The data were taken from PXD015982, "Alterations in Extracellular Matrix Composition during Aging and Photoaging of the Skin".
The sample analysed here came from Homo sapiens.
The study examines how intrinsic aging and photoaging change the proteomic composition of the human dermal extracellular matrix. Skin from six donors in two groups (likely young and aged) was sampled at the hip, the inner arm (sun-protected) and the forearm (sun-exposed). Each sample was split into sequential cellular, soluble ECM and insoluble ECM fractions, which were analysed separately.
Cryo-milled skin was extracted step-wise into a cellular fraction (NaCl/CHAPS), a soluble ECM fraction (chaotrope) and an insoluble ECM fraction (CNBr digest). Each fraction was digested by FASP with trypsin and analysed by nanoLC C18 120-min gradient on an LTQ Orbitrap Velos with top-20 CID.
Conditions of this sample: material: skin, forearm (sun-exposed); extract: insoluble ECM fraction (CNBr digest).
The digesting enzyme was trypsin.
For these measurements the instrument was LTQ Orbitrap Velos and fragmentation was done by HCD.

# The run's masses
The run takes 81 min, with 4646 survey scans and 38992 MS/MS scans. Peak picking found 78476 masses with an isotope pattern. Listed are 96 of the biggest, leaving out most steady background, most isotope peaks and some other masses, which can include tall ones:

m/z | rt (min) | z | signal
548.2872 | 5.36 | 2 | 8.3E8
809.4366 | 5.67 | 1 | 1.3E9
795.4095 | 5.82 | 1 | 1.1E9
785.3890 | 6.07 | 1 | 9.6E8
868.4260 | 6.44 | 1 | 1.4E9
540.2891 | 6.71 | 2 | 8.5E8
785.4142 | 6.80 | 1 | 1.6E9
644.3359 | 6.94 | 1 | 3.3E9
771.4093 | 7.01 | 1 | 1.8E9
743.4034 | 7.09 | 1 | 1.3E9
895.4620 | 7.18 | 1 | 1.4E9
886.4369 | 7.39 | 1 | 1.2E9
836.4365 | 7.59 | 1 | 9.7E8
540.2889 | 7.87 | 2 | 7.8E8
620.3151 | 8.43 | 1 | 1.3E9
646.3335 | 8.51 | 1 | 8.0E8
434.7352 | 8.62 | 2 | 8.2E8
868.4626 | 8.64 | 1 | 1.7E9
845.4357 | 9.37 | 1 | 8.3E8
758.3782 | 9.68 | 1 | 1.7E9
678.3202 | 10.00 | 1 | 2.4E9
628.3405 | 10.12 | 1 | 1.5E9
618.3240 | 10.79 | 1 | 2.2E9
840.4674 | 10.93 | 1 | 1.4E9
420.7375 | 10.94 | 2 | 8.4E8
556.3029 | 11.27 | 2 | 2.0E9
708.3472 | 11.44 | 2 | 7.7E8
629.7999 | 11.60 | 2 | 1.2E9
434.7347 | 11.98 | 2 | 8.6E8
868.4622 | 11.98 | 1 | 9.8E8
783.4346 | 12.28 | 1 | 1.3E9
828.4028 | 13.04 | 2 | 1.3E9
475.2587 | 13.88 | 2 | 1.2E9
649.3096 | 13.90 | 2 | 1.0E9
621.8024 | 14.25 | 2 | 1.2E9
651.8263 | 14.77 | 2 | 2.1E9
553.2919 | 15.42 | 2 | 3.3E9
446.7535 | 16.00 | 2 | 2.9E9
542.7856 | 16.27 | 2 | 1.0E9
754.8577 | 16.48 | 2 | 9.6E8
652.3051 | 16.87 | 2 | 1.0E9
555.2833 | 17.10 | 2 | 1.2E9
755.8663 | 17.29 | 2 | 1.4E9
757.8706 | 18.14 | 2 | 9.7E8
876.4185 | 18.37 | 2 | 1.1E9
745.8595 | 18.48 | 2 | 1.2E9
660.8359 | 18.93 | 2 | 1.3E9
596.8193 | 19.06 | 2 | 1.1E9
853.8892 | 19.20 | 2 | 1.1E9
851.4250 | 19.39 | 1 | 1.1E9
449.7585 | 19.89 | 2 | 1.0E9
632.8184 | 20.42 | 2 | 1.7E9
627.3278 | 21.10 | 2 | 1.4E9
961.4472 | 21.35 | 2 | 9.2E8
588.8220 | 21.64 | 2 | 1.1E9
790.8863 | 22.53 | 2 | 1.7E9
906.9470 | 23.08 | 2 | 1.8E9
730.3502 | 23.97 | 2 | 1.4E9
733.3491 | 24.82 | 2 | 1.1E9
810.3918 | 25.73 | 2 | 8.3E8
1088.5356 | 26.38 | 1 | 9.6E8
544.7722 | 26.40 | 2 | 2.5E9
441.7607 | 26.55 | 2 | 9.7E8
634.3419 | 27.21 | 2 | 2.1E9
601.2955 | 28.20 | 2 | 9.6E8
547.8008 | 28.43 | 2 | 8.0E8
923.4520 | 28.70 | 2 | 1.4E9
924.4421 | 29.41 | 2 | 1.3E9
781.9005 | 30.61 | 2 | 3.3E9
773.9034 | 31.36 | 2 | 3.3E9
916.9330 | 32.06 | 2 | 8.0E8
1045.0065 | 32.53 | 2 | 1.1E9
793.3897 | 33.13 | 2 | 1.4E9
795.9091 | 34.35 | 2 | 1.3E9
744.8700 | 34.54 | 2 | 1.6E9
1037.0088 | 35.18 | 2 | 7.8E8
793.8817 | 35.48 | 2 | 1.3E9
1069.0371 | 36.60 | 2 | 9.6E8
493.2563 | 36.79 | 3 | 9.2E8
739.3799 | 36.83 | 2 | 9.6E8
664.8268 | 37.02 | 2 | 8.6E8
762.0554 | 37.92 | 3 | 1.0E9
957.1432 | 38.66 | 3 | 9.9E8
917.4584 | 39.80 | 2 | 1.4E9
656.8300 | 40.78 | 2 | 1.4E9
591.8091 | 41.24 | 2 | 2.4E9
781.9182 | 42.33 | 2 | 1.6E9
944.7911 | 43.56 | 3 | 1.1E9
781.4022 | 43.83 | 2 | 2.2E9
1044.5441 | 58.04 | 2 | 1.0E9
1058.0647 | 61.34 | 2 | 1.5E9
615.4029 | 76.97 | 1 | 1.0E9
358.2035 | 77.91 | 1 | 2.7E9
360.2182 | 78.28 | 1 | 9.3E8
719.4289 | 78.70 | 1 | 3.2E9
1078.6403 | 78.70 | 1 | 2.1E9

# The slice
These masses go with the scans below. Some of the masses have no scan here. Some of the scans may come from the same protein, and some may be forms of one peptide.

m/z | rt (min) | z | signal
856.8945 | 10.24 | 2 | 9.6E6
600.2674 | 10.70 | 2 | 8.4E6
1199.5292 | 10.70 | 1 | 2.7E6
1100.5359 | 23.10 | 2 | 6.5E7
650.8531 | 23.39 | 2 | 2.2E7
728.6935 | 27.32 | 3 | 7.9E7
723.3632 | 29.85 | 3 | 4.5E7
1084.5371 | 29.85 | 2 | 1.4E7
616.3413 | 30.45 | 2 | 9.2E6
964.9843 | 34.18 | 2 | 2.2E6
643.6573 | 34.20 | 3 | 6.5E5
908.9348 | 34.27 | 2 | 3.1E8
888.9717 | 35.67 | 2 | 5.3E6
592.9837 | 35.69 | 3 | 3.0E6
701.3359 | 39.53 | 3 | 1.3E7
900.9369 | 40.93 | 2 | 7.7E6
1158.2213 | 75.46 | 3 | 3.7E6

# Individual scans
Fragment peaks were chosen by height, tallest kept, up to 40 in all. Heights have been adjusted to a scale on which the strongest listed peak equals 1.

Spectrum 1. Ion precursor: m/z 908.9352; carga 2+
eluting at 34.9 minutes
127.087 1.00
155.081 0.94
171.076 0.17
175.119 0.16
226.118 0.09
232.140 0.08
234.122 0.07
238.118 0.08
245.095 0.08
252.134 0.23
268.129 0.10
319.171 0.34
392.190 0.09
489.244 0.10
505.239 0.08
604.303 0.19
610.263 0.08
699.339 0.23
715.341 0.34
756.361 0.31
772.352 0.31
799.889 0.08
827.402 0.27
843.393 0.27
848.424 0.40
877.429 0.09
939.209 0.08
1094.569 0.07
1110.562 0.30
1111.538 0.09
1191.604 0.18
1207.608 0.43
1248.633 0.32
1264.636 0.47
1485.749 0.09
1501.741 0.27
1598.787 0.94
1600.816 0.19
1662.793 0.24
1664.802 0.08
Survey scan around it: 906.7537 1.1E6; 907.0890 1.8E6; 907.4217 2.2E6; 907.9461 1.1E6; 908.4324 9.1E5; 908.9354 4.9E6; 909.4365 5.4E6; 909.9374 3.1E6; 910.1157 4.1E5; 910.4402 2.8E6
Assignments: 175.119 is y1, 232.140 is y2, 319.171 is y3, 505.239 is y5, 699.339 is y7, 756.361 is y8, 827.402 is y9, 1110.562 is y12, 1207.608 is y13, 604.303 is y13++, 1264.636 is y14, 1662.793 is y18, 155.081 is b2, 268.129 is b3, 610.263 is b7, 127.087 is a2, 171.076 is P[Oxidation]G internal, 226.118 is AGP internal, 252.134 is GPP internal
Putative peptide: GPP[Oxidation]GPMGPP[Oxidation]GLAGPPGESGR
Certainty: 0.45
Could also be: GPP[Oxidation]GPMGPPGLAGPP[Oxidation]GESGR, 0.10; GPPGPM[Oxidation]GPP[Oxidation]GLAGPPGESGR, 0.10
From: Collagen alpha-1(I) chain (COL1A1, P02452), if the peptide is right

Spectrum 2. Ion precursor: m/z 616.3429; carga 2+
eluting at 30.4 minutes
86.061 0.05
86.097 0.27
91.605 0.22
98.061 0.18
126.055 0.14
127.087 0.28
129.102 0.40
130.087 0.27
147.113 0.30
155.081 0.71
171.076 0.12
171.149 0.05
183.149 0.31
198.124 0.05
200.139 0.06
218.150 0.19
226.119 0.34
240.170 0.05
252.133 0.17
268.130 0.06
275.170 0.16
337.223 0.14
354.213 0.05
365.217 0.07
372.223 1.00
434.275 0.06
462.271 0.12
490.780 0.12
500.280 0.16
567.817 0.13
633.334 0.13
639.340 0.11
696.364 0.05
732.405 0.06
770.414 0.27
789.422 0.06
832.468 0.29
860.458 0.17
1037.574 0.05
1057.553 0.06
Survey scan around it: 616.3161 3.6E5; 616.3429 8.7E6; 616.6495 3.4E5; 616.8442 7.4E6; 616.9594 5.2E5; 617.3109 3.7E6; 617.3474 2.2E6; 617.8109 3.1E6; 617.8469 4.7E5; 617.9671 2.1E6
Assignments: 147.113 is y1, 218.150 is y2, 275.170 is y3, 372.223 is y4, 500.280 is y6, 770.414 is y9, 490.780 is y11++, 1037.574 is y12, 567.817 is y13++, 252.133 is b3, 462.271 is b5, 633.334 is b7, 732.405 is b8, 789.422 is b9, 860.458 is b10, 129.102 is y1-H2O, 130.087 is y1-NH3, 200.139 is y2-H2O, 354.213 is y4-H2O, 696.364 is y8-NH3, 434.275 is a5, 832.468 is a10, 127.087 is PG-CO internal, 155.081 is PG internal, 226.119 is GAP internal, 365.217 is PGPI internal, 86.097 is imm L/I
Putative peptide: PPGPIGNVGAPGAK
Certainty: 0.99
From: Collagen alpha-1(I) chain (COL1A1, P02452)

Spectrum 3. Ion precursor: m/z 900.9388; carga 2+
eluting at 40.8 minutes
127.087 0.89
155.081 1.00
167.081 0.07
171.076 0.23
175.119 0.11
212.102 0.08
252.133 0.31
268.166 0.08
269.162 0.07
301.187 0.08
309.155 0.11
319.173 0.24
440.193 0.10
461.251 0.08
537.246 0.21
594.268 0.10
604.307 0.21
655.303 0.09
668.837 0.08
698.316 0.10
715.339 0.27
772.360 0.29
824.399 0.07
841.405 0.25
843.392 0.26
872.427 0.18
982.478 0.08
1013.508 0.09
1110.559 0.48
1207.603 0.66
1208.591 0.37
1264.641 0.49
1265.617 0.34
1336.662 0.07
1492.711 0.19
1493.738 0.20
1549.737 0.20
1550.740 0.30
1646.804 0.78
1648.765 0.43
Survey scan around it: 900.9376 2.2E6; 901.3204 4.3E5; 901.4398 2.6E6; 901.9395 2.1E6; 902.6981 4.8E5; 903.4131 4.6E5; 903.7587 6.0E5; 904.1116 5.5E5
Assignments: 175.119 is y1, 319.173 is y3, 715.339 is y7, 772.360 is y8, 843.392 is y9, 1013.508 is y11, 1110.559 is y12, 1207.603 is y13, 604.307 is y13++, 1264.641 is y14, 1492.711 is y16, 1549.737 is y17, 1646.804 is y18, 872.427 is y19++, 155.081 is b2, 252.133 is b3, 309.155 is b4, 537.246 is b6, 594.268 is b7, 698.316 is y7-NH3, 127.087 is a2, 171.076 is P[Oxidation]G internal, 268.166 is PGL internal, 440.193 is PGPMG internal, 1550.740 is y17 iso1
Putative peptide: GPPGPMGPPGLAGPP[Oxidation]GESGR
Certainty: 0.70
From: Collagen alpha-1(I) chain (COL1A1, P02452), if the peptide is right

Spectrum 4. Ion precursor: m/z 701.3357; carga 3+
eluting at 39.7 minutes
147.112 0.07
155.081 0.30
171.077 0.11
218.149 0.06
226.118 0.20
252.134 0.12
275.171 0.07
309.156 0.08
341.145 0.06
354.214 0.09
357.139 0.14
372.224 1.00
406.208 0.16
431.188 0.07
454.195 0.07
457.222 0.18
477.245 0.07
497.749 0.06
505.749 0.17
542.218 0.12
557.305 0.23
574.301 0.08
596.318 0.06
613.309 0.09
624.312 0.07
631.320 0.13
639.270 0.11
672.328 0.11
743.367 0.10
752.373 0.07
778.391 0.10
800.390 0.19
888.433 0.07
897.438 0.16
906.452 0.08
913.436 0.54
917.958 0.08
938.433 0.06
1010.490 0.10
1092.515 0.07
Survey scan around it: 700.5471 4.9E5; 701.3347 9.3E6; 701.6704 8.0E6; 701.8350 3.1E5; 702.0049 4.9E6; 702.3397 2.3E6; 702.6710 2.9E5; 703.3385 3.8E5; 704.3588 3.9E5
Assignments: 147.112 is y1, 218.149 is y2, 275.171 is y3, 372.224 is y4, 557.305 is y6, 672.328 is y7, 743.367 is y8, 800.390 is y9, 913.436 is y10, 457.222 is y10++, 1010.490 is y11, 505.749 is y11++, 341.145 is b4, 1092.515 is b13, 354.214 is y4-H2O, 155.081 is PG internal, 171.077 is P[Oxidation]G internal, 226.118 is QP internal, 252.134 is PGP internal, 309.156 is GPPG internal, 357.139 is P[Oxidation]GAD internal, 406.208 is PGPPG internal, 454.195 is PP[Oxidation]GAD internal, 477.245 is PPGPAG internal, 542.218 is P[Oxidation]GADGQ internal
Putative peptide: GEPGPPGPAGFAGPP[Oxidation]GADGQPGAK
Certainty: 0.40
From: Collagen alpha-1(I) chain (COL1A1, P02452), if the peptide is right

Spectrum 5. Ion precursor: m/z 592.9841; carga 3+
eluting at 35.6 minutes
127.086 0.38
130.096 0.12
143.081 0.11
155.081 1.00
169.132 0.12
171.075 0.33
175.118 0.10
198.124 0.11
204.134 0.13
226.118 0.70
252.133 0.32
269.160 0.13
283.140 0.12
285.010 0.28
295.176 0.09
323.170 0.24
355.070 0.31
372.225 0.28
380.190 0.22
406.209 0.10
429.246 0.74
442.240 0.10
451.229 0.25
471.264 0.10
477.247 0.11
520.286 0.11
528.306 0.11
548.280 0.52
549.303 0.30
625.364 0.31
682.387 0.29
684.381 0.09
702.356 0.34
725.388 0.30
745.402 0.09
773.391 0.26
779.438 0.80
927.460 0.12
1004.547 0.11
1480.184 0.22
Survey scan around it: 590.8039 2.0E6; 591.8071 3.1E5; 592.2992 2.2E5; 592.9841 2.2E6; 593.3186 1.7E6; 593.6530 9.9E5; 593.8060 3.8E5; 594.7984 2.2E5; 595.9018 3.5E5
Assignments: 204.134 is y2, 372.225 is y4, 429.246 is y5, 528.306 is y6, 625.364 is y7, 682.387 is y8, 779.438 is y9, 1004.547 is y12, 226.118 is b3, 323.170 is b4, 477.247 is b6, 548.280 is b7, 702.356 is b9, 773.391 is b10, 927.460 is b12, 198.124 is a3, 295.176 is a4, 520.286 is a7, 745.402 is a10, 127.086 is GP-CO internal, 155.081 is GP internal, 252.133 is GPP internal, 283.140 is GAPG internal, 380.190 is PGAPG internal, 451.229 is PGAPGA internal
Putative peptide: PAGPPGAPGAPGAPGPVGPAGK
Certainty: 0.99
From: Collagen alpha-1(I) chain (COL1A1, P02452)

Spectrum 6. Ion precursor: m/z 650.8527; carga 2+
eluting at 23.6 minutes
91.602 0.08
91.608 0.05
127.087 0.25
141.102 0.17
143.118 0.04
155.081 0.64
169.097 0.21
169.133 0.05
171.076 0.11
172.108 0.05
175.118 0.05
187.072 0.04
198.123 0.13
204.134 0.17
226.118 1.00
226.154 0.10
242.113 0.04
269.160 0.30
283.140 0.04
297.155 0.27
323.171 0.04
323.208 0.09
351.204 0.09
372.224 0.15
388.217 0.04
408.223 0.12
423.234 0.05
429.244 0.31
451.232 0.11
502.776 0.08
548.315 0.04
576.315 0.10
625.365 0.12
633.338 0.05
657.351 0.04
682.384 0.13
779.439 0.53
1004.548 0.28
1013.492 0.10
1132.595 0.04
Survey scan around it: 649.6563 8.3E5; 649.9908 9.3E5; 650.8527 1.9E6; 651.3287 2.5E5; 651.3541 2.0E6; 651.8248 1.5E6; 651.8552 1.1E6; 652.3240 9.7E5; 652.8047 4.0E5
Relative to scan 5, the neutral mass is about 476.24 Da lighter. Recurring here: that scan's y2, y4, y5, y7, y8, y9 and y12. Moved by the same mass: that scan's b9 to 226.118 (b3 here), b10 to 297.155 (b4 here), b12 to 451.232 (b6 here).
Assignments: 204.134 is y2, 372.224 is y4, 429.244 is y5, 625.365 is y7, 682.384 is y8, 779.439 is y9, 1004.548 is y12, 502.776 is y12++, 1132.595 is y14, 169.097 is b2, 226.118 is b3, 297.155 is b4, 451.232 is b6, 141.102 is a2, 198.123 is a3, 269.160 is a4, 423.234 is a6, 127.087 is PG-CO internal, 155.081 is PG internal, 283.140 is GAPG internal, 323.171 is PGAP internal, 351.204 is PGPV internal, 408.223 is PGPVG internal
Putative peptide: APGAPGAPGPVGPAGK
Certainty: 0.99
From: Collagen alpha-1(I) chain (COL1A1, P02452)

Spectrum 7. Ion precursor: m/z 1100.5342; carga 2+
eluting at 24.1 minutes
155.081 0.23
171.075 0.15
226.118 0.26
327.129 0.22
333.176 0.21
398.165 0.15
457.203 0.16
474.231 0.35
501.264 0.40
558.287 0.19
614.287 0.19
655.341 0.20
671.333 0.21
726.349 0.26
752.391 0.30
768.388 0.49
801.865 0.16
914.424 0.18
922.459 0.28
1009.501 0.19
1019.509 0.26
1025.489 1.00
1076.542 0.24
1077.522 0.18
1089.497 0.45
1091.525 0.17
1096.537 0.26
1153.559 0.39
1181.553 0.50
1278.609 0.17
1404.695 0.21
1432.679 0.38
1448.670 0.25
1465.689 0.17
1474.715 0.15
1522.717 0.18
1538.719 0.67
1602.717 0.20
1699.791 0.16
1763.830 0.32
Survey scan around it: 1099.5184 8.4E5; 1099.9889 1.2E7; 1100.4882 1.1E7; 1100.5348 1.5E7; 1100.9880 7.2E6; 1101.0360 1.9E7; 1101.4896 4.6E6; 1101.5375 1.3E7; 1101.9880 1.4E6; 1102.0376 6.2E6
Assignments: 333.176 is y3, 501.264 is y5, 558.287 is y6, 671.333 is y7, 768.388 is y8, 922.459 is y10, 1019.509 is y11, 1076.542 is y12, 1474.715 is y16, 726.349 is b8, 1181.553 is b13, 1278.609 is b14, 1432.679 is b16, 1699.791 is b19, 327.129 is b4-H2O, 1153.559 is a13, 1091.525 is precursor-H2O++, 226.118 is GPA internal
Putative peptide: GETGPAGRP[Oxidation]GEVGPPGPP[Oxidation]GPAGEK
Certainty: 0.35
From: Collagen alpha-1(I) chain (COL1A1, P02452), if the peptide is right

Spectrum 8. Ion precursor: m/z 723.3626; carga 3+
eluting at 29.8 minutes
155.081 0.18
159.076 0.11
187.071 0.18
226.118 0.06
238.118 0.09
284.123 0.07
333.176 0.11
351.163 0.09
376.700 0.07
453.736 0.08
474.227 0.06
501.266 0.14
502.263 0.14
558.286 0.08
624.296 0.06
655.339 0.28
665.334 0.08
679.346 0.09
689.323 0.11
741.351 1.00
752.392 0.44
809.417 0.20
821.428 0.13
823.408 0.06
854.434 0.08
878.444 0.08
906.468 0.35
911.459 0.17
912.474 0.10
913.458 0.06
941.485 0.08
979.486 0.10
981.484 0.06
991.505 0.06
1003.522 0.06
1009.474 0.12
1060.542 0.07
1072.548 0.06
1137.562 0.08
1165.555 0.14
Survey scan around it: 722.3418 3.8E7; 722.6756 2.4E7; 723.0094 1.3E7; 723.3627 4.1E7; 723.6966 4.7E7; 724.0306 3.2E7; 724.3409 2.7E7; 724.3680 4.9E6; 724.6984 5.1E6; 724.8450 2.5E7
Assignments: 333.176 is y3, 501.266 is y5, 558.286 is y6, 655.339 is y7, 752.392 is y8, 376.700 is y8++, 809.417 is y9, 906.468 is y10, 453.736 is y10++, 1003.522 is y11, 502.263 is y11++, 1060.542 is y12, 912.474 is y20++, 991.505 is y22++, 187.071 is b2, 823.408 is b9, 1009.474 is b11, 1165.555 is b13, 159.076 is a2, 1137.562 is a13, 155.081 is GP internal, 226.118 is GPA internal, 284.123 is PGE internal
Putative peptide: GETGPAGRPGEVGPPGPPGPAGEK
Certainty: 0.99
From: Collagen alpha-1(I) chain (COL1A1, P02452)

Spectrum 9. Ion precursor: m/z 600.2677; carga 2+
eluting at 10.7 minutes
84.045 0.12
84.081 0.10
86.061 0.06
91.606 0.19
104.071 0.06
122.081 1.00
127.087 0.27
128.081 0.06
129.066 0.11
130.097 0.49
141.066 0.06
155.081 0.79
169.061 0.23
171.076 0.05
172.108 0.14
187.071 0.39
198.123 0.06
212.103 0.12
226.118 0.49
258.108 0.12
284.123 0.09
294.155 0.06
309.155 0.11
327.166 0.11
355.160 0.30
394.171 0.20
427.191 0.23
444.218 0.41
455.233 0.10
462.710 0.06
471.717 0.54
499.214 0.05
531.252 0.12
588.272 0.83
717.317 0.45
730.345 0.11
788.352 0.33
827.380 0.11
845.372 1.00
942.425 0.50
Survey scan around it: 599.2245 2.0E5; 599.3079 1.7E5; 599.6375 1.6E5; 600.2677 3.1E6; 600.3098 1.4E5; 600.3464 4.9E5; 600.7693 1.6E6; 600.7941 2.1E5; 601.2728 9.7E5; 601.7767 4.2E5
Assignments: 444.218 is y4, 531.252 is y5, 588.272 is y6, 717.317 is y7, 788.352 is y8, 845.372 is y9, 942.425 is y10, 471.717 is y10++, 187.071 is b2, 258.108 is b3, 355.160 is b4, 427.191 is y4-NH3, 462.710 is y10-H2O++, 169.061 is b2-H2O, 394.171 is b5-H2O, 327.166 is a4, 127.087 is PG-CO internal, 129.066 is GA internal, 155.081 is PG internal, 226.118 is GAP internal, 499.214 is PGAEGS internal, 84.045 is imm E-H2O
Putative peptide: EGAPGAEGSPGRD
Certainty: 0.99
From: Collagen alpha-1(I) chain (COL1A1, P02452)

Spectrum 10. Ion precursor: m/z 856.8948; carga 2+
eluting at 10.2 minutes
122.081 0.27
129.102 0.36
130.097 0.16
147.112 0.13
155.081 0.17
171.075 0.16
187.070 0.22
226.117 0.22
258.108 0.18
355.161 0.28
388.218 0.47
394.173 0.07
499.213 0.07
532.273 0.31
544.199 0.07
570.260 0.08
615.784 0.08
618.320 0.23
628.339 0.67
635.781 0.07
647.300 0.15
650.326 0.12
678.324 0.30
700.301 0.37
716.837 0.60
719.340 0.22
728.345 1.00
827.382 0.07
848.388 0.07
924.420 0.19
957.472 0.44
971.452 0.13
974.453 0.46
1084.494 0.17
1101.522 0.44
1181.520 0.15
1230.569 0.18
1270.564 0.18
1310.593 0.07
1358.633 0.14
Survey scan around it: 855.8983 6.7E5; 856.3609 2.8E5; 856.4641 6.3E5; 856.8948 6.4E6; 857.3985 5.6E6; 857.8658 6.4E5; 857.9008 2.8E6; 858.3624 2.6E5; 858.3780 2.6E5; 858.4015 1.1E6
Against scan 9, this peptide measures about 513.25 Da heavier. Recurring here: scan 9's b2, b3 and b4. Shifted by that mass, divided by the ion's charge: scan 9's y4 to 957.472 (y10 here), y6 to 1101.522 (y12 here), y7 to 1230.569 (y13 here), y9 to 1358.633 (y15 here), y10++ to 728.345 (y16++ here).
Assignments: 147.112 is y1, 388.218 is y4, 532.273 is y6, 647.300 is y7, 957.472 is y10, 1101.522 is y12, 1230.569 is y13, 615.784 is y13++, 1358.633 is y15, 728.345 is y16++, 187.070 is b2, 258.108 is b3, 355.161 is b4, 1181.520 is b13, 129.102 is y1-H2O, 1084.494 is y12-NH3, 719.340 is y16-H2O++, 394.173 is b5-H2O, 848.388 is precursor-NH3++, 155.081 is PG internal, 171.075 is P[Oxidation]G internal, 226.117 is GAP internal, 499.213 is PGAEGS internal, 570.260 is PGRDGS internal
Putative peptide: EGAPGAEGSPGRDGSP[Oxidation]GAK
Certainty: 0.70
From: Collagen alpha-1(I) chain (COL1A1, P02452), if the peptide is right

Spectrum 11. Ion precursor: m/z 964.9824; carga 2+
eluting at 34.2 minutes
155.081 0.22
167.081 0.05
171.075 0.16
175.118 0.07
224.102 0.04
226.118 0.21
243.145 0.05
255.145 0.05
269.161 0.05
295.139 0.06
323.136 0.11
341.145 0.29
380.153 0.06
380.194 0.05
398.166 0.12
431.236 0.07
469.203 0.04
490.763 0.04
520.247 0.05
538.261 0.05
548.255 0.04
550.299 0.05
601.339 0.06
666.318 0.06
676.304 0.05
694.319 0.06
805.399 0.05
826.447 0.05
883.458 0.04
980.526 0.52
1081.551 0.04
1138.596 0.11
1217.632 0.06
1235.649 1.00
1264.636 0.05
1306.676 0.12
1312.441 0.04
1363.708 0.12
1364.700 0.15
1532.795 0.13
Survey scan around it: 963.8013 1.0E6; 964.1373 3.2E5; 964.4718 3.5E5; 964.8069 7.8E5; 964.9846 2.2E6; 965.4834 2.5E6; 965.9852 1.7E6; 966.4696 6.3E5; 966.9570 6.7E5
Assignments: 175.118 is y1, 431.236 is y4, 601.339 is y6, 826.447 is y8, 980.526 is y10, 1138.596 is y12, 1235.649 is y13, 1306.676 is y14, 1363.708 is y15, 155.081 is b2, 226.118 is b3, 341.145 is b4, 398.166 is b5, 694.319 is b9, 1217.632 is y13-H2O, 323.136 is b4-H2O, 380.153 is b5-H2O, 676.304 is b9-H2O, 666.318 is a9, 380.194 is PGPQ internal, 550.299 is PGPQGI internal, 1364.700 is y15 iso1
Putative peptide: PGADGPAGAPGTPGPQGIAGQR
Certainty: 0.99
From: Collagen alpha-1(I) chain (COL1A1, P02452)

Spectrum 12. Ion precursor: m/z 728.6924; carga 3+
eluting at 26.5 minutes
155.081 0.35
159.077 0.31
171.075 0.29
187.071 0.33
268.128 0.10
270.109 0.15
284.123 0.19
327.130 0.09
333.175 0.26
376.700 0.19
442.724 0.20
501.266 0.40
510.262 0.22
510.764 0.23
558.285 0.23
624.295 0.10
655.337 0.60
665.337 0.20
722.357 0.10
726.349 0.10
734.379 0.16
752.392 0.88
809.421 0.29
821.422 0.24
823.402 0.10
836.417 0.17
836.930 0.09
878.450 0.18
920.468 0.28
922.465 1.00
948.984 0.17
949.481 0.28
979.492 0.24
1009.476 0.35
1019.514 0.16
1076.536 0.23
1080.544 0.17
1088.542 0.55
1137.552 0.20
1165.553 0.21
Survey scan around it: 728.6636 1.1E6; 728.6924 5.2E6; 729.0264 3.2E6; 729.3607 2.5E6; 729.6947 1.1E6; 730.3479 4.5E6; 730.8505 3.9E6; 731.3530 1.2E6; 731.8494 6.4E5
Relative to scan 8, this peptide measures about 15.99 Da heavier. The peaks in common include that scan's b13, y3, y5, y6, y7, y8, y8++ and y9. Moved by the same mass, divided by the ion's charge: that scan's y10 to 922.465, y11 to 1019.514, y11++ to 510.262, y12 to 1076.536, y20++ to 920.468.
Assignments: 333.175 is y3, 501.266 is y5, 558.285 is y6, 655.337 is y7, 752.392 is y8, 376.700 is y8++, 809.421 is y9, 922.465 is y10, 1019.514 is y11, 510.262 is y11++, 1076.536 is y12, 836.417 is y18++, 920.468 is y20++, 948.984 is y21++, 187.071 is b2, 726.349 is b8, 823.402 is b9, 1009.476 is b11, 1165.553 is b13, 734.379 is y8-H2O, 270.109 is b3-H2O, 327.130 is b4-H2O, 159.077 is a2, 155.081 is GP internal, 171.075 is P[Oxidation]G internal, 268.128 is GPP[Oxidation] internal, 284.123 is PGE internal, 510.764 is y11++ iso1, 949.481 is y21++ iso1
Putative peptide: GETGPAGRPGEVGPP[Oxidation]GPPGPAGEK
Certainty: 0.90
From: Collagen alpha-1(I) chain (COL1A1, P02452)

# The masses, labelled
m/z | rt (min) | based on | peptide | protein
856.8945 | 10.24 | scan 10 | EGAPGAEGSPGRDGSP[Oxidation]GAK (uncertain) | COL1A1, if the peptide is right
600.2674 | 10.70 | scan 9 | EGAPGAEGSPGRD | COL1A1
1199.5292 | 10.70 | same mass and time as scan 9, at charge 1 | EGAPGAEGSPGRD | COL1A1
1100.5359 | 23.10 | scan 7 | GETGPAGRP[Oxidation]GEVGPPGPP[Oxidation]GPAGEK (only a guess) | COL1A1, if the peptide is right
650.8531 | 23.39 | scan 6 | APGAPGAPGPVGPAGK | COL1A1
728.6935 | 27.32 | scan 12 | GETGPAGRPGEVGPP[Oxidation]GPPGPAGEK | COL1A1
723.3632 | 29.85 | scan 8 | GETGPAGRPGEVGPPGPPGPAGEK | COL1A1
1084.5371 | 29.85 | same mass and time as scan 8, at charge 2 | GETGPAGRPGEVGPPGPPGPAGEK | COL1A1
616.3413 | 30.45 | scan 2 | PPGPIGNVGAPGAK | COL1A1
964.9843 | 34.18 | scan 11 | PGADGPAGAPGTPGPQGIAGQR | COL1A1
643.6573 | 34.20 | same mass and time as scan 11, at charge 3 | PGADGPAGAPGTPGPQGIAGQR | COL1A1
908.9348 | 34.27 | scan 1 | GPP[Oxidation]GPMGPP[Oxidation]GLAGPPGESGR (only a guess) | COL1A1, if the peptide is right
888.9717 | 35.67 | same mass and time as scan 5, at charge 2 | PAGPPGAPGAPGAPGPVGPAGK | COL1A1
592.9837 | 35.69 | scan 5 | PAGPPGAPGAPGAPGPVGPAGK | COL1A1
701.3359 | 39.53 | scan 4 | GEPGPPGPAGFAGPP[Oxidation]GADGQPGAK (only a guess) | COL1A1, if the peptide is right
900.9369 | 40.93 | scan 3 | GPPGPMGPPGLAGPP[Oxidation]GESGR (uncertain) | COL1A1, if the peptide is right
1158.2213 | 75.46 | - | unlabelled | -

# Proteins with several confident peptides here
- Scans 2, 5, 6, 8, 9, 11 and 12: 6 peptides of Collagen alpha-1(I) chain (COL1A1, P02452). These scans cover residues 849-862, 911-934, 937-958, 1015-1027 and 1041-1062 of its 1464 residues. Scans 1, 3, 4, 7 and 10 may belong here too.